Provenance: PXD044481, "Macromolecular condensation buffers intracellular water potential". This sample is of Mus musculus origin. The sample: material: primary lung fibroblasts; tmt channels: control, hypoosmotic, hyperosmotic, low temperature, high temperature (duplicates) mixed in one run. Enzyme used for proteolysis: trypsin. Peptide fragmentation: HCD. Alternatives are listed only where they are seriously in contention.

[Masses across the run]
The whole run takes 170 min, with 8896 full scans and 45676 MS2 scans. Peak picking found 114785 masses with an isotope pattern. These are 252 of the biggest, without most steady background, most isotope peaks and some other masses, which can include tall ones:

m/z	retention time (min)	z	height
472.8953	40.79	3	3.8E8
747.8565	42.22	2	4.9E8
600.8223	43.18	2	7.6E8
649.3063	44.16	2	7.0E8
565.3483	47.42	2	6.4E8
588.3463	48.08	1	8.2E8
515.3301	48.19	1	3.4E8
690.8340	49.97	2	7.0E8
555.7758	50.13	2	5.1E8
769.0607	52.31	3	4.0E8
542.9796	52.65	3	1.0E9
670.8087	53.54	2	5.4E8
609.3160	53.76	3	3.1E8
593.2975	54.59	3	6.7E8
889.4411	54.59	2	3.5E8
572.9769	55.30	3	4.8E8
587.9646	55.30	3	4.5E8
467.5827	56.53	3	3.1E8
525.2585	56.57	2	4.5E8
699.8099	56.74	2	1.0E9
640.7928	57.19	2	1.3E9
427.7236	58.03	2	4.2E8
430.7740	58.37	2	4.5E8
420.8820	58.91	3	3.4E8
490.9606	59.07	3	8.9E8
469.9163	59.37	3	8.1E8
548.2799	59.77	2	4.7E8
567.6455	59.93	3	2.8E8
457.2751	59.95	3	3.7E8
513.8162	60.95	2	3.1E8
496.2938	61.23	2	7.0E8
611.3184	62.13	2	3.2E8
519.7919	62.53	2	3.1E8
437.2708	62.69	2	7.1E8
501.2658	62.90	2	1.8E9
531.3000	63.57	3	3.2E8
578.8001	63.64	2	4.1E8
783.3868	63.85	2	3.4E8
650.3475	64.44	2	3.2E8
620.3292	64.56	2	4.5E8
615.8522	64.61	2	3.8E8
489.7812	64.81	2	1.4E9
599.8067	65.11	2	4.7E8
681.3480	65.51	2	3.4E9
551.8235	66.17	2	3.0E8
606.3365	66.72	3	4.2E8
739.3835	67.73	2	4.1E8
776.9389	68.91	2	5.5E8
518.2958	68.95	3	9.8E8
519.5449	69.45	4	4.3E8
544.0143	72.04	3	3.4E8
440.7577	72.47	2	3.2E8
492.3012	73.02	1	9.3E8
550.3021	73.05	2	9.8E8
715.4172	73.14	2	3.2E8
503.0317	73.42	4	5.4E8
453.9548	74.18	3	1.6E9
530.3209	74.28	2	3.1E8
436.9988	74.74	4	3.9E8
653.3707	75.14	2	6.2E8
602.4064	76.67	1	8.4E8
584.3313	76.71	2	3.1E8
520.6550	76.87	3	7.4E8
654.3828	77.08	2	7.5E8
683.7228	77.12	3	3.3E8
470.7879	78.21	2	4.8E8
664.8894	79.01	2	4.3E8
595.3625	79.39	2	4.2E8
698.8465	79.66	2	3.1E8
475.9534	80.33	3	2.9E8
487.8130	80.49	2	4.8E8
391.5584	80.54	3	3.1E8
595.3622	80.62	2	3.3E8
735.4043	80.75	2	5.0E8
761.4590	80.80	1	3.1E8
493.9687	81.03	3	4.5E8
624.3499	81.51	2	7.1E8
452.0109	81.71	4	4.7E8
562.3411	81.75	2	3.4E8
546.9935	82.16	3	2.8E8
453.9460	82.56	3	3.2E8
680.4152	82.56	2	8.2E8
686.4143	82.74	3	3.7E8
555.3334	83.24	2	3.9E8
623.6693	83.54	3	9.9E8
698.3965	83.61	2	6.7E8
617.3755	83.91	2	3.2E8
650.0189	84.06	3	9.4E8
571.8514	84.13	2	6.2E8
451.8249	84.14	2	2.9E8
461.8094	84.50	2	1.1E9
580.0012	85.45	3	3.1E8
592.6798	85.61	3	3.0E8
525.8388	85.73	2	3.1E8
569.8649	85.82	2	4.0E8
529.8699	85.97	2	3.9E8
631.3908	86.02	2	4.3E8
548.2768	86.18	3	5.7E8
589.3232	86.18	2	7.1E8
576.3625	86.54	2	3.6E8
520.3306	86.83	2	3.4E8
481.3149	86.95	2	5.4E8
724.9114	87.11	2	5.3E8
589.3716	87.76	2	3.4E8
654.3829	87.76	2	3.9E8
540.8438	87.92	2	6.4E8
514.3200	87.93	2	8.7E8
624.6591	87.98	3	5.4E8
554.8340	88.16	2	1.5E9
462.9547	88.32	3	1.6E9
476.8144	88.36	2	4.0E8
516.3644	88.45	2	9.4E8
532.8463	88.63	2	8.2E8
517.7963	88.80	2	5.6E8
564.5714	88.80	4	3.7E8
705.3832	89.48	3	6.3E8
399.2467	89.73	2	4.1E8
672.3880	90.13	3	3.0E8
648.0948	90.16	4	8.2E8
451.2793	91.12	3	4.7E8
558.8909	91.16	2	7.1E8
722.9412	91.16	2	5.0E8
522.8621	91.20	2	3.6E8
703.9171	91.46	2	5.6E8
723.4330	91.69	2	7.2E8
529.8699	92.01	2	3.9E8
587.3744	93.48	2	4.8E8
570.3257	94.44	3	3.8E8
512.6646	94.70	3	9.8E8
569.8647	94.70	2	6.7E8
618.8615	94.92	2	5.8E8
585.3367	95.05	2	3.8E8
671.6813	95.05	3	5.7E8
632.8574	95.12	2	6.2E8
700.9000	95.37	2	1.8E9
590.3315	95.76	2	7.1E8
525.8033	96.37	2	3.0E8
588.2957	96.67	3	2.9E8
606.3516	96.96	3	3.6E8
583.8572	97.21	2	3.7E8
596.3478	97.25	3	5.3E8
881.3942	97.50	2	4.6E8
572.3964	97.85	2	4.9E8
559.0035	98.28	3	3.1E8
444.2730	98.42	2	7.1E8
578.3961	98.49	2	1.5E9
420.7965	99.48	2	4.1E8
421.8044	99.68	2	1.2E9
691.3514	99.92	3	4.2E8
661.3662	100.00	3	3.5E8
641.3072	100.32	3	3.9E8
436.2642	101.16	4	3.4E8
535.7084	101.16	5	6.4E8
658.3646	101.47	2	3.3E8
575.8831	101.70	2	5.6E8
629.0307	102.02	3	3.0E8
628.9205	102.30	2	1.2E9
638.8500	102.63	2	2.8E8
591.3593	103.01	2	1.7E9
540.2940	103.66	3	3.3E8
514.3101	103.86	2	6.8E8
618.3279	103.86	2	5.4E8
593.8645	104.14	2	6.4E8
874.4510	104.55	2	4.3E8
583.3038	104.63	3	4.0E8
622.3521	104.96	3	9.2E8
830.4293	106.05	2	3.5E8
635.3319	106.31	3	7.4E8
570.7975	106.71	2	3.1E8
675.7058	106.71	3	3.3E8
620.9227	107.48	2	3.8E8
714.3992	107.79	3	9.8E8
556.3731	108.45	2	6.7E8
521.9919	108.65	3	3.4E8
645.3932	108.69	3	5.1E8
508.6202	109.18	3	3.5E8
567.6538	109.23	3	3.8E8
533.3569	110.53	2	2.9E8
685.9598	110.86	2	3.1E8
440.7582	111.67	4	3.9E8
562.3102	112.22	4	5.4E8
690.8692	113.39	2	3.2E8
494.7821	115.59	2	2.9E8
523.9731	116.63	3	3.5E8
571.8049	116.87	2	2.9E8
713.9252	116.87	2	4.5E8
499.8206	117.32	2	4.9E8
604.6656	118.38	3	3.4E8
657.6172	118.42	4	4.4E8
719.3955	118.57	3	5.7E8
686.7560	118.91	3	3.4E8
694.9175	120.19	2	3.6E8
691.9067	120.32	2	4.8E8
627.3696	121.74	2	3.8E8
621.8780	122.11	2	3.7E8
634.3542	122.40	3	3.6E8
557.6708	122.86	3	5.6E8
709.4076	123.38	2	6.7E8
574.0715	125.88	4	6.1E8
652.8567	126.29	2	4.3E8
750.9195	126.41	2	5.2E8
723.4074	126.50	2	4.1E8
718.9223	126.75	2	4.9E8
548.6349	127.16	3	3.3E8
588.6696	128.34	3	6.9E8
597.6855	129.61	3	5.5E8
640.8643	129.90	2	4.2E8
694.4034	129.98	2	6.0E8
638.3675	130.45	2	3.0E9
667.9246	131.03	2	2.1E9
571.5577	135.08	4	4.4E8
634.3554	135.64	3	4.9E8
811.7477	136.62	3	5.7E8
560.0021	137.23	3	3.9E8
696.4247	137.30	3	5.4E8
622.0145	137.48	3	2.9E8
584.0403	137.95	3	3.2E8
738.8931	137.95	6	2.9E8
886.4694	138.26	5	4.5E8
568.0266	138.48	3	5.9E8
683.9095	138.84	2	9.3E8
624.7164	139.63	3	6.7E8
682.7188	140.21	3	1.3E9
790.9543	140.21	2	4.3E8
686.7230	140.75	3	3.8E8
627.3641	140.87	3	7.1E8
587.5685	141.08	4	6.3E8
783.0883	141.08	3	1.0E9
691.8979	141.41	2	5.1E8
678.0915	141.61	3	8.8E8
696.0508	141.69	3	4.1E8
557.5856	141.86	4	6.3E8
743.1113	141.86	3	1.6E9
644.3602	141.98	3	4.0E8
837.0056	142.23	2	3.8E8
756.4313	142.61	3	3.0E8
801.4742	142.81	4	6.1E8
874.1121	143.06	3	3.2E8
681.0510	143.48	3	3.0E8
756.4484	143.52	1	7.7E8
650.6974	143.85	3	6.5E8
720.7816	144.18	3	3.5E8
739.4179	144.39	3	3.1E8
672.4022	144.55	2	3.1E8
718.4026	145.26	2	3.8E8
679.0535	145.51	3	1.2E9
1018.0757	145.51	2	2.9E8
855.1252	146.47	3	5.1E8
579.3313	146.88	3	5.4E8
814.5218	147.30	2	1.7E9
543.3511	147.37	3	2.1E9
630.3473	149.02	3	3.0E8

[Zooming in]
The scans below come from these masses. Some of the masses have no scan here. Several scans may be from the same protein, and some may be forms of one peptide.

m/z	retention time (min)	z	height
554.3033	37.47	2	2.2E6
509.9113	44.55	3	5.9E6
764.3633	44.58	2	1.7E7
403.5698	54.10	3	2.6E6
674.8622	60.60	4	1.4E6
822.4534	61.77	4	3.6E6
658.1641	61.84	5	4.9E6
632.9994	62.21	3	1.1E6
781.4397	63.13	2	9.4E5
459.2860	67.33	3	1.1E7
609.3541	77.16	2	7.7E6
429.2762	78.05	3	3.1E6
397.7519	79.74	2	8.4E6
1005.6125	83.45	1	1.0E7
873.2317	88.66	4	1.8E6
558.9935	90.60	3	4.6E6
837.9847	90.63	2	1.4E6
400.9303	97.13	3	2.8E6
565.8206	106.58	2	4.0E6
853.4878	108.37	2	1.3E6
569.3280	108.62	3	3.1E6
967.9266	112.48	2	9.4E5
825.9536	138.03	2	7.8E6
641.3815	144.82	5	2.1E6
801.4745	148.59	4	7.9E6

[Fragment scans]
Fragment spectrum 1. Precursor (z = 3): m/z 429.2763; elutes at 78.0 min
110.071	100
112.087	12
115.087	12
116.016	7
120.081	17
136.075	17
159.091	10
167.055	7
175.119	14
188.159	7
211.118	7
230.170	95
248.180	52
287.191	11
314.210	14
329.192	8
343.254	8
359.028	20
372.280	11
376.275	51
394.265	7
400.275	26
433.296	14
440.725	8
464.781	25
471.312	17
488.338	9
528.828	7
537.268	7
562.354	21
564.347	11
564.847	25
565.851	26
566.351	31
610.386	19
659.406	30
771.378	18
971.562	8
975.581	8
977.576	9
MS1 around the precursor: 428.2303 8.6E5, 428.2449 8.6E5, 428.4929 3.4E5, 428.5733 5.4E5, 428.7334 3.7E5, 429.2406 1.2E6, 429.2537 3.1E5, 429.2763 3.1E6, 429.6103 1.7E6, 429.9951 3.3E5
Likeliest peptide: [TMT6plex]-GIARPWK[TMT6plex]
Assignment confidence: 0.99
Fragment ions: y1 = 376.275 | y2 = 562.354 | y3 = 659.406 | b1 = 287.191 | b2 = 400.275 | b3 = 471.312 | b4++ = 314.210 | b4-NH3 = 610.386 | a2 = 372.280 | imm. R-NH3 = 112.087 | imm. W = 159.091 | tag ion = 230.170

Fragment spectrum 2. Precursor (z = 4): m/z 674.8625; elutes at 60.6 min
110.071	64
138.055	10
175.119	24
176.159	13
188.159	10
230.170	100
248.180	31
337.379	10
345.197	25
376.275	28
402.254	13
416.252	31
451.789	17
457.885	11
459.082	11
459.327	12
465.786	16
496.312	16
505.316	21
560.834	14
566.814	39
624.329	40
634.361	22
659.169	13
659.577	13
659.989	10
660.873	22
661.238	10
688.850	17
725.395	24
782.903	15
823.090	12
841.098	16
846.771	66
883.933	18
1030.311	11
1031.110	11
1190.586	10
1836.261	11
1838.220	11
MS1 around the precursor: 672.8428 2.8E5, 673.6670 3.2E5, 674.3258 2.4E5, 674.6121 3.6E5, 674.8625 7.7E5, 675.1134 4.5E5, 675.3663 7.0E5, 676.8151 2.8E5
Likeliest peptide: [TMT6plex]-DK[TMT6plex]EVSDDEAEEK[TMT6plex]EEK[TMT6plex]
Assignment confidence: 0.99
Fragment ions: y1 = 376.275 | y2 = 505.316 | y3 = 634.361 | y4++ = 496.312 | y5++ = 560.834 | y7++ = 660.873 | y8++ = 725.395 | y9++ = 782.903 | y11++ = 883.933 | b1 = 345.197 | b3++ = 416.252 | b4++ = 465.786 | b6++ = 566.814 | b7++ = 624.329 | b8++ = 688.850 | tag ion = 230.170

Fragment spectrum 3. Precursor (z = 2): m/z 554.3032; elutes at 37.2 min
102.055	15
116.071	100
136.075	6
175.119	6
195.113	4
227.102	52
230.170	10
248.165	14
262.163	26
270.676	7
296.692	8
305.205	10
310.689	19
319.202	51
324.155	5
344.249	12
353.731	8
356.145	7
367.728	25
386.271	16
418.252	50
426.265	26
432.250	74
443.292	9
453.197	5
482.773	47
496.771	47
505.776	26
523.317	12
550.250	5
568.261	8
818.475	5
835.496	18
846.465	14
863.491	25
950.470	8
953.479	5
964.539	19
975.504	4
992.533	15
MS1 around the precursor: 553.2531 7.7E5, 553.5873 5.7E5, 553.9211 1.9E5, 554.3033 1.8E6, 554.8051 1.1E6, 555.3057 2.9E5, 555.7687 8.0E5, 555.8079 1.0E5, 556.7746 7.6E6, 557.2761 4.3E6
Likeliest peptide: [TMT6plex]-RGPPPEEP
Assignment confidence: 0.99
Fragment ions: y1 = 116.071 | y5 = 568.261 | b1 = 386.271 | b2 = 443.292 | b4++ = 319.202 | b5++ = 367.728 | b6 = 863.491 | b6++ = 432.250 | b7 = 992.533 | b7++ = 496.771 | y2-H2O = 227.102 | y3-H2O = 356.145 | y4-H2O = 453.197 | y5-H2O = 550.250 | b2-NH3 = 426.265 | b3-NH3 = 523.317 | b4-NH3++ = 310.689 | b6-NH3 = 846.465 | b7-NH3 = 975.504 | a6 = 835.496 | a7 = 964.539 | int. PP = 195.113 | int. PPE = 324.155 | imm. E = 102.055 | tag ion = 230.170

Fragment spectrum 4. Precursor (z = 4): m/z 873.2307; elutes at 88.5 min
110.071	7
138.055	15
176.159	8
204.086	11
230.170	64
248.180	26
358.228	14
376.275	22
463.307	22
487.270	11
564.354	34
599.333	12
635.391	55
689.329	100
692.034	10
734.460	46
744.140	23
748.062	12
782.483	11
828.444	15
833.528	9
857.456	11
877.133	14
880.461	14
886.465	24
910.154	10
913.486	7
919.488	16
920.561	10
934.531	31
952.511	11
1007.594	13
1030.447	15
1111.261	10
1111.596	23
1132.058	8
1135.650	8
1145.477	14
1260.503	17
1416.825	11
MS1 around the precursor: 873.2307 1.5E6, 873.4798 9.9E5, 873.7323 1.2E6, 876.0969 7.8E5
Likeliest peptide: [TMT6plex]-QESDPEDDDVK[TMT6plex]K[TMT6plex]PALQSSVVATSK[TMT6plex]
Assignment confidence: 0.99
Fragment ions: y1 = 376.275 | y2 = 463.307 | y3 = 564.354 | y4 = 635.391 | y5 = 734.460 | y6 = 833.528 | y7 = 920.561 | y8 = 1007.594 | y9 = 1135.650 | y12 = 1416.825 | y15+++ = 744.140 | y16+++ = 782.483 | y20+++ = 934.531 | b1 = 358.228 | b2 = 487.270 | b4 = 689.329 | b7 = 1030.447 | b8 = 1145.477 | b9 = 1260.503 | b12+++ = 692.034 | b14+++ = 748.062 | b16+++ = 828.444 | b17+++ = 857.456 | b18+++ = 886.465 | b19+++ = 919.488 | b20+++ = 952.511 | tag ion = 230.170

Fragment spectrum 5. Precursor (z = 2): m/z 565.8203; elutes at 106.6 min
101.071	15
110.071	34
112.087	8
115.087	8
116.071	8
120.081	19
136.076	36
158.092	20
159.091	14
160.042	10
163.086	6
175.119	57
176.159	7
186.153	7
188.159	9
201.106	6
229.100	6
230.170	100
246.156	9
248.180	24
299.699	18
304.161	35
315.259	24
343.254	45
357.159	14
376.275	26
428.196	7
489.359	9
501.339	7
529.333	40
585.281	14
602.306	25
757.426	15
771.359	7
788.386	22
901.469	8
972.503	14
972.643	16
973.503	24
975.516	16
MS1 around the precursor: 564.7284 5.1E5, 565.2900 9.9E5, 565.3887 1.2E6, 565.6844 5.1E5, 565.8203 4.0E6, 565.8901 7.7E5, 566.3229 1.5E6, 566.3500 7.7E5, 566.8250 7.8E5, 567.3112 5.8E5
Likeliest peptide: [TMT6plex]-LWPMQAR
Assignment confidence: 0.99
Fragment ions: y1 = 175.119 | y2 = 246.156 | y5 = 602.306 | y6 = 788.386 | b1 = 343.254 | b2 = 529.333 | b4 = 757.426 | y1-NH3 = 158.092 | y5-NH3 = 585.281 | y6-NH3 = 771.359 | a1 = 315.259 | a2 = 501.339 | int. PMQ = 357.159 | int. PMQA = 428.196 | imm. Q = 101.071 | imm. R-NH3 = 112.087 | imm. W = 159.091 | tag ion = 230.170

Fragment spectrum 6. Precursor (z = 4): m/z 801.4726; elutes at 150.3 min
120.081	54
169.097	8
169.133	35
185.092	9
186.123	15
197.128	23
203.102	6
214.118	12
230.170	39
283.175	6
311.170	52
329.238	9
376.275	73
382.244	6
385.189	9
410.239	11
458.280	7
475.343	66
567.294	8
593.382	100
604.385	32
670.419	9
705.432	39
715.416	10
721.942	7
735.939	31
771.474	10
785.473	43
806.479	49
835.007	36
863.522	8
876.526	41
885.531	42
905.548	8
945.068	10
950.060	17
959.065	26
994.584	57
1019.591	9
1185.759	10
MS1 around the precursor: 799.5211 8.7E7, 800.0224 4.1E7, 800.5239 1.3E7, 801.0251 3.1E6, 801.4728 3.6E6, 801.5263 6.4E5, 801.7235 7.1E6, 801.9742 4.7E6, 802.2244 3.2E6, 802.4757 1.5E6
Likeliest peptide: [TMT6plex]-VETGVLK[TMT6plex]PGMVVTFAPVNVTTEVK[TMT6plex]
Assignment confidence: 0.99
Fragment ions: y1 = 376.275 | y2 = 475.343 | y3 = 604.385 | y4 = 705.432 | y5 = 806.479 | y6 = 905.548 | y7 = 1019.591 | b1 = 329.238 | b2 = 458.280 | b5 = 715.416 | b7 = 1185.759 | b7++ = 593.382 | b9++ = 670.419 | b10++ = 735.939 | b11++ = 785.473 | b12++ = 835.007 | b13++ = 885.531 | b14++ = 959.065 | b15++ = 994.584 | b13-H2O++ = 876.526 | b14-H2O++ = 950.060 | int. AP = 169.097 | int. PV-CO = 169.133 | int. TT-H2O = 185.092 | int. VN-CO = 186.123 | int. PV = 197.128 | int. TT = 203.102 | int. VN = 214.118 | int. PVN = 311.170 | int. PGMV = 385.189 | int. PVNV = 410.239 | imm. F = 120.081 | tag ion = 230.170

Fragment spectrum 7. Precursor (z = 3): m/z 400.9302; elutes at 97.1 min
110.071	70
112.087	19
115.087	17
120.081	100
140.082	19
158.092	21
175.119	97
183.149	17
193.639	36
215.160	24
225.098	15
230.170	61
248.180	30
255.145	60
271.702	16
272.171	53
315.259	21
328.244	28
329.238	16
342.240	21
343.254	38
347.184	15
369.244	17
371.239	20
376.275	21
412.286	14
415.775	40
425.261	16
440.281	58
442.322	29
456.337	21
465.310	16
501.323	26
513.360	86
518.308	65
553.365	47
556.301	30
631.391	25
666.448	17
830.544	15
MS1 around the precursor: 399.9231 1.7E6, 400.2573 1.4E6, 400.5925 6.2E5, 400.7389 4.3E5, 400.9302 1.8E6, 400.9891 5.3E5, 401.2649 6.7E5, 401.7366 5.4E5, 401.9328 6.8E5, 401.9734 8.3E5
Likeliest peptide: [TMT6plex]-RALLFVPR
Assignment confidence: 0.99
Fragment ions: y1 = 175.119 | y2 = 272.171 | y3 = 371.239 | y4 = 518.308 | y5 = 631.391 | b1++ = 193.639 | b4++ = 342.240 | b5 = 830.544 | b5++ = 415.775 | b6++ = 465.310 | y1-NH3 = 158.092 | y2-NH3 = 255.145 | b2-NH3 = 440.281 | b3-NH3 = 553.365 | b4-NH3 = 666.448 | imm. R-NH3 = 112.087 | imm. F = 120.081 | tag ion = 230.170

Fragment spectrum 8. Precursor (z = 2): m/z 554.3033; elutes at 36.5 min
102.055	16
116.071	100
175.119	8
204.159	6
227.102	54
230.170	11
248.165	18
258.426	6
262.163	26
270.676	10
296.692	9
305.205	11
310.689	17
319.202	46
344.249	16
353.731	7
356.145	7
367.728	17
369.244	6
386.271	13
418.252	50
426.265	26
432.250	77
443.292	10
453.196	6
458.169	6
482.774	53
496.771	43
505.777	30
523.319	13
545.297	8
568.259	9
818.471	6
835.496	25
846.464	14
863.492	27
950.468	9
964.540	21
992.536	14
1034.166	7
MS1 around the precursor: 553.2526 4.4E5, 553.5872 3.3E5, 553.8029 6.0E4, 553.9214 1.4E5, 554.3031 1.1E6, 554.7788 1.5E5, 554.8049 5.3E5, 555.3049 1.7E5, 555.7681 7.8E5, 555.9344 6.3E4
The same precursor as scan 3. Recurring here: that scan's b4++, b5++, b6, b6++, b7, b7++, y1 and y5.
Likeliest peptide: [TMT6plex]-RGPPPEEP
Assignment confidence: 0.99
Fragment ions: y1 = 116.071 | y5 = 568.259 | b1 = 386.271 | b2 = 443.292 | b4++ = 319.202 | b5++ = 367.728 | b6 = 863.492 | b6++ = 432.250 | b7 = 992.536 | b7++ = 496.771 | y2-H2O = 227.102 | y3-H2O = 356.145 | y4-H2O = 453.196 | b2-NH3 = 426.265 | b3-NH3 = 523.319 | b4-NH3++ = 310.689 | b6-NH3 = 846.464 | a6 = 835.496 | a7 = 964.540 | precursor-H2O++ = 545.297 | imm. E = 102.055 | tag ion = 230.170

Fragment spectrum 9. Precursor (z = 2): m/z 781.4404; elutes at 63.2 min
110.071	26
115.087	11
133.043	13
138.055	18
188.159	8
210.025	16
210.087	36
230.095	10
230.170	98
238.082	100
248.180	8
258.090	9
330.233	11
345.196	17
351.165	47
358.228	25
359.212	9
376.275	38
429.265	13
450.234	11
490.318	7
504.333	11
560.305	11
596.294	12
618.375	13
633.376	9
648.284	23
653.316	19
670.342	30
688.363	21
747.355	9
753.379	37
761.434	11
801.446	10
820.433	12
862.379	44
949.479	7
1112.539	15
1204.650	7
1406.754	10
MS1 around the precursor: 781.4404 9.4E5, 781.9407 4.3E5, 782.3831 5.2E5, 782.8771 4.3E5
Likeliest peptide: [TMT6plex]-QAMQIQEQK[TMT6plex]
Assignment confidence: 0.99
Fragment ions: y1 = 376.275 | y2 = 504.333 | y3 = 633.376 | y4 = 761.434 | y8 = 1204.650 | b1 = 358.228 | b2 = 429.265 | b3 = 560.305 | b4 = 688.363 | b5 = 801.446 | a1 = 330.233 | tag ion = 230.170

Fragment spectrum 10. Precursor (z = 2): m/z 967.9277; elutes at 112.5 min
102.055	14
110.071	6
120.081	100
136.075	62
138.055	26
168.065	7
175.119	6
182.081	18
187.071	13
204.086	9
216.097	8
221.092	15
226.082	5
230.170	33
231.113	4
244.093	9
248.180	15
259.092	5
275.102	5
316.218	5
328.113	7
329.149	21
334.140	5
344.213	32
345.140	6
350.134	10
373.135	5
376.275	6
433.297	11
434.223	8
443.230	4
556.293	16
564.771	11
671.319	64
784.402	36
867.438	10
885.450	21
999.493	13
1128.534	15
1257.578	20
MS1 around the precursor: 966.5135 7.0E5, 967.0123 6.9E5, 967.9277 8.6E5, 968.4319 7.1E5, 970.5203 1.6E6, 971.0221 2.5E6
Likeliest peptide: [TMT6plex]-NPDDITNEEYGEFY
Assignment confidence: 0.99
Fragment ions: y1 = 182.081 | y2 = 329.149 | b1 = 344.213 | b3 = 556.293 | b4 = 671.319 | b5 = 784.402 | b6 = 885.450 | b7 = 999.493 | b8 = 1128.534 | b9 = 1257.578 | b6-H2O = 867.438 | a1 = 316.218 | int. GE = 187.071 | int. TN = 216.097 | int. YG = 221.092 | int. NE-H2O = 226.082 | int. NE = 244.093 | int. EE = 259.092 | int. PDD = 328.113 | int. GEF = 334.140 | int. TNE = 345.140 | int. EYG = 350.134 | int. NEE = 373.135 | imm. E = 102.055 | imm. F = 120.081 | imm. Y = 136.075 | tag ion = 230.170

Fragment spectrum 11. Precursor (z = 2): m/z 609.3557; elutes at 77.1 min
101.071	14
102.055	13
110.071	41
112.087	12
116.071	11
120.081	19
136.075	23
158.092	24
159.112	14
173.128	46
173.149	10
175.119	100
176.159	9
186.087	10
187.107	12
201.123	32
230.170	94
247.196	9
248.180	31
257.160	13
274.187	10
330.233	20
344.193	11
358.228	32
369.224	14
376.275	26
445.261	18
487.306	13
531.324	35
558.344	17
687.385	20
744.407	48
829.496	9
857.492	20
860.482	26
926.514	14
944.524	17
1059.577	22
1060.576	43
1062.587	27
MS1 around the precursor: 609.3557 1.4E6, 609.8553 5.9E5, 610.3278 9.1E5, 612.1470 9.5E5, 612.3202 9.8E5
Likeliest peptide: [TMT6plex]-QSLEGLSVR
Assignment confidence: 0.99
Fragment ions: y1 = 175.119 | y2 = 274.187 | y5 = 531.324 | y8 = 860.482 | b1 = 358.228 | b2 = 445.261 | b3 = 558.344 | b4 = 687.385 | b5 = 744.407 | b6 = 857.492 | b7 = 944.524 | y1-NH3 = 158.092 | y2-NH3 = 257.160 | y3-NH3 = 344.193 | b7-H2O = 926.514 | a1 = 330.233 | a6 = 829.496 | int. SV-CO = 159.112 | int. SL-CO = 173.128 | int. SV = 187.107 | int. SL = 201.123 | imm. Q = 101.071 | imm. E = 102.055 | imm. R-NH3 = 112.087 | tag ion = 230.170

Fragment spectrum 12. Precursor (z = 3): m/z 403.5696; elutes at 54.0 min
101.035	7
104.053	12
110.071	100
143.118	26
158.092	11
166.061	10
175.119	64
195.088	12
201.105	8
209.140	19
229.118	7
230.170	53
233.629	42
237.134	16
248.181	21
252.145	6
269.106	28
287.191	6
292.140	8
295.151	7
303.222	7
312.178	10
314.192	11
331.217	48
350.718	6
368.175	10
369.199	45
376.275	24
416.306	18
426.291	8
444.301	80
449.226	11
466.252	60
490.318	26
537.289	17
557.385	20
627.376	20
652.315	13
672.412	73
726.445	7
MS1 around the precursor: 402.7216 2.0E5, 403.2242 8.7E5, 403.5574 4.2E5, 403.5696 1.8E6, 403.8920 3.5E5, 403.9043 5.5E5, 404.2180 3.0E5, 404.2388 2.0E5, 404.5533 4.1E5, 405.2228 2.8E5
Likeliest peptide: [TMT6plex]-TIIDAPGHR
Assignment confidence: 0.99
Fragment ions: y1 = 175.119 | y2 = 312.178 | y3 = 369.199 | y4 = 466.252 | y4++ = 233.629 | y5 = 537.289 | y6 = 652.315 | b1 = 331.217 | b2 = 444.301 | b3 = 557.385 | b4 = 672.412 | y1-NH3 = 158.092 | y2-NH3 = 295.151 | y4-NH3 = 449.226 | b2-H2O = 426.291 | a1 = 303.222 | a2 = 416.306 | int. GH = 195.088 | int. ID = 229.118 | int. PGH = 292.140 | imm. H = 110.071 | tag ion = 230.170

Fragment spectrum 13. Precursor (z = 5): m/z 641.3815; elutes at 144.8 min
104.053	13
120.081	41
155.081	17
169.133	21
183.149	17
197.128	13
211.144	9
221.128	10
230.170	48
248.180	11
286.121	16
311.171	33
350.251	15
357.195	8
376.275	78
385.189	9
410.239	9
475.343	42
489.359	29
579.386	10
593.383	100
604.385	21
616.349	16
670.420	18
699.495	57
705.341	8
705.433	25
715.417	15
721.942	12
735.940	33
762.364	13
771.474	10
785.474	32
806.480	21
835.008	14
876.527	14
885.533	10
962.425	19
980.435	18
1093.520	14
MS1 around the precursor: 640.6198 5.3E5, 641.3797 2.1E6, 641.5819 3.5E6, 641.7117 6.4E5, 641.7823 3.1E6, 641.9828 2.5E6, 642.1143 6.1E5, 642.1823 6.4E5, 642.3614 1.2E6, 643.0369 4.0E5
The same neutral mass as scan 6, in a different charge state, but 5 min earlier. Recurring here: scan 6's b11++, b12++, b13++, y1, y2, y3, y4 and y5.
Likeliest peptide: [TMT6plex]-VETGVLK[TMT6plex]PGMVVTFAPVNVTTEVK[TMT6plex]
Assignment confidence: 0.99
Fragment ions: y1 = 376.275 | y2 = 475.343 | y3 = 604.385 | y4 = 705.433 | y5 = 806.480 | b4 = 616.349 | b5 = 715.417 | b7++ = 593.383 | b9++ = 670.420 | b10++ = 735.940 | b11++ = 785.474 | b12++ = 835.008 | b13++ = 885.533 | b13-H2O++ = 876.527 | int. PG = 155.081 | int. PV-CO = 169.133 | int. PV = 197.128 | int. PGM = 286.121 | int. PVN = 311.171 | int. PGMV = 385.189 | int. PVNV = 410.239 | imm. M = 104.053 | imm. F = 120.081 | tag ion = 230.170

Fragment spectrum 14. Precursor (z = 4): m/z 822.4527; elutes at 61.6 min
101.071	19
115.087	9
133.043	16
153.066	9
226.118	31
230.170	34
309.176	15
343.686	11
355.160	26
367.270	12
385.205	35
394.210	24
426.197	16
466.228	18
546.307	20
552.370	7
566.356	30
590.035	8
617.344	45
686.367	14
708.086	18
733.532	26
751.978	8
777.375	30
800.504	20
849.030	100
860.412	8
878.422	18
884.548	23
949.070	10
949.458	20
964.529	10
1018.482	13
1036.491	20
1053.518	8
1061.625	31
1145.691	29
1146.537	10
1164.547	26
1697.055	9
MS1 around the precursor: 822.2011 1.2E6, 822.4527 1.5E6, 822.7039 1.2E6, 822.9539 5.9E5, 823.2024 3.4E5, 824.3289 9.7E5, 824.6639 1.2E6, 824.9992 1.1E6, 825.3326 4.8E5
Likeliest peptide: [TMT6plex]-ATSGAC[Carbamidomethyl]TASQPQEAPPK[TMT6plex]PAEDK[TMT6plex]K[TMT6plex] at M+1
Assignment confidence: 0.99
Fragment ions: y2 = 733.532 | y2++ = 367.270 | y6 = 1145.691 | y7++ = 751.978 | y8++ = 800.504 | y9 = 1697.055 | y9++ = 849.030 | y9+++ = 566.356 | y10++ = 884.548 | y10+++ = 590.035 | y11++ = 949.070 | y13++ = 1061.625 | y13+++ = 708.086 | b4 = 546.307 | b5 = 617.344 | b6 = 777.375 | b7 = 878.422 | b8 = 949.458 | b9 = 1036.491 | b10 = 1164.547 | b7-H2O = 860.412 | b9-H2O = 1018.482 | b10-H2O = 1146.537 | int. QP = 226.118 | int. PQE = 355.160 | int. PQEA = 426.197 | int. PPK[TMT6plex] = 552.370 | imm. Q = 101.071 | imm. C(cam) = 133.043 | tag ion = 230.170

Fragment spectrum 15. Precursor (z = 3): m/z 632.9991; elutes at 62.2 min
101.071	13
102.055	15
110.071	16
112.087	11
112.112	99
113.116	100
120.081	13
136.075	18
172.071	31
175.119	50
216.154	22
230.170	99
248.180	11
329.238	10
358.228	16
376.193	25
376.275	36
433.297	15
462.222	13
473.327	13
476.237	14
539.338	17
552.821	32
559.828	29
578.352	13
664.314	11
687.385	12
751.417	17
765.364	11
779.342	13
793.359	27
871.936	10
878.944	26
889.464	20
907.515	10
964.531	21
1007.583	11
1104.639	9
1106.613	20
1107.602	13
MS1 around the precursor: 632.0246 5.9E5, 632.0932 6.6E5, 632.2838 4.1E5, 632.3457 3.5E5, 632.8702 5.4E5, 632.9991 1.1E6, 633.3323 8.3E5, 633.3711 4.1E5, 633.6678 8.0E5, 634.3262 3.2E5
Likeliest peptide: [TMT6plex]-MDSTEPPYSQK[TMT6plex]R
Assignment confidence: 0.90
Fragment ions: y1 = 175.119 | y6 = 1007.583 | y7 = 1104.639 | y7++ = 552.821 | b2 = 476.237 | b4 = 664.314 | b5 = 793.359 | a5 = 765.364 | imm. Q = 101.071 | imm. E = 102.055 | imm. R-NH3 = 112.087 | imm. Y = 136.075 | tag ion = 230.170

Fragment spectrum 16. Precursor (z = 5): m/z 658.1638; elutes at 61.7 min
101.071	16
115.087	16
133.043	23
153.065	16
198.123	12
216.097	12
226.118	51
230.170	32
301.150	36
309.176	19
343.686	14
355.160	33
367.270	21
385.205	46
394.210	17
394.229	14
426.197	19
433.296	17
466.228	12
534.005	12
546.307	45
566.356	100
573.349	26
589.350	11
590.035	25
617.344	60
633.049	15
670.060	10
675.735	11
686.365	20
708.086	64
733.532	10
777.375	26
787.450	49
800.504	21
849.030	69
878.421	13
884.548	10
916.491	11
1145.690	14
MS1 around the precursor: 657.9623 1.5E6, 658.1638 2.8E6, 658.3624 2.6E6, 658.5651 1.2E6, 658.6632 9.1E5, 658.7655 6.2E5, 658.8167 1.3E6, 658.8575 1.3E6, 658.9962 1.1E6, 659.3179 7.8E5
Likeliest peptide: [TMT6plex]-ATSGAC[Carbamidomethyl]TASQPQEAPPK[TMT6plex]PAEDK[TMT6plex]K[TMT6plex] at M+1
Assignment confidence: 0.98
Fragment ions: y2 = 733.532 | y2++ = 367.270 | y6 = 1145.690 | y6++ = 573.349 | y8++ = 800.504 | y8+++ = 534.005 | y9++ = 849.030 | y9+++ = 566.356 | y10++ = 884.548 | y10+++ = 590.035 | y11+++ = 633.049 | y12+++ = 675.735 | y13+++ = 708.086 | b4 = 546.307 | b5 = 617.344 | b6 = 777.375 | b7 = 878.421 | a5 = 589.350 | int. QP-CO = 198.123 | int. SQ = 216.097 | int. QP = 226.118 | int. PQE = 355.160 | int. PQEA = 426.197 | imm. Q = 101.071 | imm. C(cam) = 133.043 | tag ion = 230.170

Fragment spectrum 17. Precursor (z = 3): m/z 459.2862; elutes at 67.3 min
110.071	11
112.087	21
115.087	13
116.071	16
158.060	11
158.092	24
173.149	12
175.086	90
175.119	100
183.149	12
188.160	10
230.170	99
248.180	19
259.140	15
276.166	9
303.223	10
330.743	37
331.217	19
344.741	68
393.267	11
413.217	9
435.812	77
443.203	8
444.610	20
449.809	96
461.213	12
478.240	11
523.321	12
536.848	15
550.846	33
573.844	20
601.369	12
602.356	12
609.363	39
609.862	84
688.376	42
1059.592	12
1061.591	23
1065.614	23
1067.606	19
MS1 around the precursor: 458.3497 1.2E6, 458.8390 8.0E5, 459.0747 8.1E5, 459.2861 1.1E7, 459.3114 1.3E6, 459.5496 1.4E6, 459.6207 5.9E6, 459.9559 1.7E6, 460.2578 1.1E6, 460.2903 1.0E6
Likeliest peptide: [TMT6plex]-TK[TMT6plex]PIW[Oxidation]TR
Assignment confidence: 0.90
Fragment ions: y1 = 175.119 | y2 = 276.166 | y3 = 478.240 | y5 = 688.376 | y6++ = 523.321 | b1 = 331.217 | b2++ = 344.741 | b3++ = 393.267 | b4++ = 449.809 | b5++ = 550.846 | b6++ = 601.369 | y1-NH3 = 158.092 | y2-NH3 = 259.140 | y3-NH3 = 461.213 | a1 = 303.223 | int. PIW[Oxidation] = 413.217 | imm. R-NH3 = 112.087 | tag ion = 230.170

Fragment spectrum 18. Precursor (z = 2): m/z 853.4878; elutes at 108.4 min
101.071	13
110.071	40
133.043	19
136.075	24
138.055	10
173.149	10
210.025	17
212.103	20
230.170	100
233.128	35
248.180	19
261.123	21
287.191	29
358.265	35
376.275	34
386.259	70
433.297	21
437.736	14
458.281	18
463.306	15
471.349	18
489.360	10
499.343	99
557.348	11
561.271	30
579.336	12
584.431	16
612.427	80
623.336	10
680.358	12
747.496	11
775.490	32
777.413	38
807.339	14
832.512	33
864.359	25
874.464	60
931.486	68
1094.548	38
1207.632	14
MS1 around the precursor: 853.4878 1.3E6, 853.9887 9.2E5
Likeliest peptide: [TMT6plex]-GVLLYGPPGC[Carbamidomethyl]SK[TMT6plex]
Assignment confidence: 0.99
Fragment ions: y1 = 376.275 | y2 = 463.306 | y3 = 623.336 | y4 = 680.358 | y5 = 777.413 | y6 = 874.464 | y6++ = 437.736 | y7 = 931.486 | y8 = 1094.548 | y9 = 1207.632 | b1 = 287.191 | b2 = 386.259 | b3 = 499.343 | b4 = 612.427 | b5 = 775.490 | b6 = 832.512 | a2 = 358.265 | a3 = 471.349 | a4 = 584.431 | a5 = 747.496 | imm. C(cam) = 133.043 | imm. Y = 136.075 | tag ion = 230.170

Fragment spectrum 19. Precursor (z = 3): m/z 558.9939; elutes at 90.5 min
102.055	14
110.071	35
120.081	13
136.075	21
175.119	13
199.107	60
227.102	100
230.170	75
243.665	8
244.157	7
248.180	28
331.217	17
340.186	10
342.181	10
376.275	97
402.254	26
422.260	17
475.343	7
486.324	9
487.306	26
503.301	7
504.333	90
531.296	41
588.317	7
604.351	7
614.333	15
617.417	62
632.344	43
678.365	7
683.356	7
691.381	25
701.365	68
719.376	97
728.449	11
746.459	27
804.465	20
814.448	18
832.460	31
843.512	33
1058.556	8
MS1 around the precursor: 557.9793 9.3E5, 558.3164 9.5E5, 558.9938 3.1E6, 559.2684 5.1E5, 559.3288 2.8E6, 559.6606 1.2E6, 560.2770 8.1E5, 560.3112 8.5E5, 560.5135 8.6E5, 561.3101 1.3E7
Likeliest peptide: [TMT6plex]-TAETSLPEIQK[TMT6plex]
Assignment confidence: 0.99
Fragment ions: y1 = 376.275 | y2 = 504.333 | y3 = 617.417 | y4 = 746.459 | y5 = 843.512 | y5++ = 422.260 | b1 = 331.217 | b2 = 402.254 | b3 = 531.296 | b4 = 632.344 | b5 = 719.376 | b6 = 832.460 | b8 = 1058.556 | y2-H2O = 486.324 | y2-NH3 = 487.306 | y2-NH3++ = 244.157 | y4-H2O = 728.449 | b4-H2O = 614.333 | b5-H2O = 701.365 | b6-H2O = 814.448 | a3 = 503.301 | a4 = 604.351 | a5 = 691.381 | a6 = 804.465 | int. PE-CO = 199.107 | int. PE = 227.102 | int. LPE = 340.186 | imm. E = 102.055 | tag ion = 230.170

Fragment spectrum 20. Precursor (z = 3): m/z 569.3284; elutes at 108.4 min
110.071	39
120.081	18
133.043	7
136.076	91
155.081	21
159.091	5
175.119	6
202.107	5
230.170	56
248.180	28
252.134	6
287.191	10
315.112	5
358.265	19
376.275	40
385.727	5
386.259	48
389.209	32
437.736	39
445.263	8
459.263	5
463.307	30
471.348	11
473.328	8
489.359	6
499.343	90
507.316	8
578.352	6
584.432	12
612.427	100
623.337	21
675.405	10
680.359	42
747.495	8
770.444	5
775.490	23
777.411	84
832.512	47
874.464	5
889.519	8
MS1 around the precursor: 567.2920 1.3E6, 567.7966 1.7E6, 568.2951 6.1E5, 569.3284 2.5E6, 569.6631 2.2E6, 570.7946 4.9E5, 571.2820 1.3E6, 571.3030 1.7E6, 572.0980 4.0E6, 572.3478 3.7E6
The same neutral mass as scan 18, in a different charge state and at about the same time. Recurring here: that scan's b6, y1, y2, y3, y4, y5, y6 and y6++.
Likeliest peptide: [TMT6plex]-GVLLYGPPGC[Carbamidomethyl]SK[TMT6plex]
Assignment confidence: 0.99
Fragment ions: y1 = 376.275 | y2 = 463.307 | y3 = 623.337 | y4 = 680.359 | y5 = 777.411 | y5++ = 389.209 | y6 = 874.464 | y6++ = 437.736 | b1 = 287.191 | b2 = 386.259 | b3 = 499.343 | b4 = 612.427 | b5 = 775.490 | b6 = 832.512 | a2 = 358.265 | a3 = 471.348 | a4 = 584.432 | a5 = 747.495 | int. GP = 155.081 | int. GPP = 252.134 | int. PGC[Carbamidomethyl] = 315.112 | imm. C(cam) = 133.043 | imm. Y = 136.076 | tag ion = 230.170

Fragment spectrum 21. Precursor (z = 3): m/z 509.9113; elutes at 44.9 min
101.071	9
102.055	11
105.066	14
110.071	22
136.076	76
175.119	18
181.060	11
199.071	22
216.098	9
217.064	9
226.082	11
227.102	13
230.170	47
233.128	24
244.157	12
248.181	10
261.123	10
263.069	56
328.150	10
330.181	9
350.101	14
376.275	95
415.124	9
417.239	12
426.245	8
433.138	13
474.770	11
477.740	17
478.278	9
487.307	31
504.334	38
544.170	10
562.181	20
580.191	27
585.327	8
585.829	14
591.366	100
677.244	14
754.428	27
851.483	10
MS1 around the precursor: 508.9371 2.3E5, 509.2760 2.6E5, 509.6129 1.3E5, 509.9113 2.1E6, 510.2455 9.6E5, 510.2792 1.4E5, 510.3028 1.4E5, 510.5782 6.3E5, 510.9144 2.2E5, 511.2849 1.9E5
Likeliest peptide: M[Oxidation]DSTEPPYSQK[TMT6plex]
Assignment confidence: 0.99
Fragment ions: y1 = 376.275 | y2 = 504.334 | y3 = 591.366 | y4 = 754.428 | y5 = 851.483 | y5++ = 426.245 | y6++ = 474.770 | b2 = 263.069 | b3 = 350.101 | b5 = 580.191 | b6 = 677.244 | y2-NH3 = 487.307 | y2-NH3++ = 244.157 | y5-H2O++ = 417.239 | b2-CH4SO = 199.071 | b4-H2O = 433.138 | b5-H2O = 562.181 | int. SQ = 216.098 | int. EP = 227.102 | int. PY-CO = 233.128 | int. PY = 261.123 | int. TEP = 328.150 | imm. Q = 101.071 | imm. E = 102.055 | imm. Y = 136.076 | tag ion = 230.170

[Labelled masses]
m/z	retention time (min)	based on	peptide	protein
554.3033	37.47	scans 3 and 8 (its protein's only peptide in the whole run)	[TMT6plex]-RGPPPEEP	Sphk1 (rests on one peptide)
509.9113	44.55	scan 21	M[Oxidation]DSTEPPYSQK[TMT6plex]	Eef1a1
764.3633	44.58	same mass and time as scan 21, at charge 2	M[Oxidation]DSTEPPYSQK[TMT6plex]	Eef1a1
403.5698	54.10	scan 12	[TMT6plex]-TIIDAPGHR	Eef1a1 (or a close relative)
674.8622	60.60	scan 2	[TMT6plex]-DK[TMT6plex]EVSDDEAEEK[TMT6plex]EEK[TMT6plex]	Hsp90aa1
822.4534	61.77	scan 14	[TMT6plex]-ATSGAC[Carbamidomethyl]TASQPQEAPPK[TMT6plex]PAEDK[TMT6plex]K[TMT6plex] at M+1	Clptm1
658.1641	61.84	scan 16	[TMT6plex]-ATSGAC[Carbamidomethyl]TASQPQEAPPK[TMT6plex]PAEDK[TMT6plex]K[TMT6plex] at M+1	Clptm1
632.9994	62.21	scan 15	[TMT6plex]-MDSTEPPYSQK[TMT6plex]R	Eef1a1
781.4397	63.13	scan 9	[TMT6plex]-QAMQIQEQK[TMT6plex]	Smc4
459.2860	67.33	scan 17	[TMT6plex]-TK[TMT6plex]PIW[Oxidation]TR	Hsp90aa1 (or a close relative)
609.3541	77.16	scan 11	[TMT6plex]-QSLEGLSVR	Clptm1
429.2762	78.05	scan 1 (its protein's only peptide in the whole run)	[TMT6plex]-GIARPWK[TMT6plex]	Ttf1 (rests on one peptide)
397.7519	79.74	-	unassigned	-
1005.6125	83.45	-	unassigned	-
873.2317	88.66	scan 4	[TMT6plex]-QESDPEDDDVK[TMT6plex]K[TMT6plex]PALQSSVVATSK[TMT6plex]	Pnn
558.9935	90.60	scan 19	[TMT6plex]-TAETSLPEIQK[TMT6plex]	Smc4
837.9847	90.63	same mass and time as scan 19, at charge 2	[TMT6plex]-TAETSLPEIQK[TMT6plex]	Smc4
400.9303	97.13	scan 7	[TMT6plex]-RALLFVPR	Hsp90aa1
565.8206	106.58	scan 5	[TMT6plex]-LWPMQAR	Usp7
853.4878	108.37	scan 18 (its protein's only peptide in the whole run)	[TMT6plex]-GVLLYGPPGC[Carbamidomethyl]SK[TMT6plex]	Afg2a (rests on one peptide)
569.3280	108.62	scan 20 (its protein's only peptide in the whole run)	[TMT6plex]-GVLLYGPPGC[Carbamidomethyl]SK[TMT6plex]	Afg2a (rests on one peptide)
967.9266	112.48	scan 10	[TMT6plex]-NPDDITNEEYGEFY	Hsp90aa1
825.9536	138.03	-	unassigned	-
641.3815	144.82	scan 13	[TMT6plex]-VETGVLK[TMT6plex]PGMVVTFAPVNVTTEVK[TMT6plex]	Eef1a1
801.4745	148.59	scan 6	[TMT6plex]-VETGVLK[TMT6plex]PGMVVTFAPVNVTTEVK[TMT6plex]	Eef1a1

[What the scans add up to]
- Scans 2, 7, 10 and 17: 4 peptides of Heat shock protein HSP 90-alpha (Hsp90aa1, P07901). These scans cover residues 227-241, 294-314 and 339-346 of its 733 residues. 1 of the peptides could also come from a close relative.
- Scans 6, 12, 13, 15 and 21: 4 peptides of Elongation factor 1-alpha 1 (Eef1a1, P10126). These scans cover residues 88-96, 155-166 and 267-290 of its 462 residues. 1 of the peptides could also come from a close relative.
- Scans 9 and 19: 2 peptides of Structural maintenance of chromosomes protein 4 (Smc4, Q8CG47). These scans cover residues 787-795 and 976-986 of its 1286 residues.
- Scans 11, 14 and 16: 2 peptides of Putative lipid scramblase CLPTM1 (Clptm1, Q8VBZ3). These scans cover residues 386-394 and 640-662 of its 664 residues.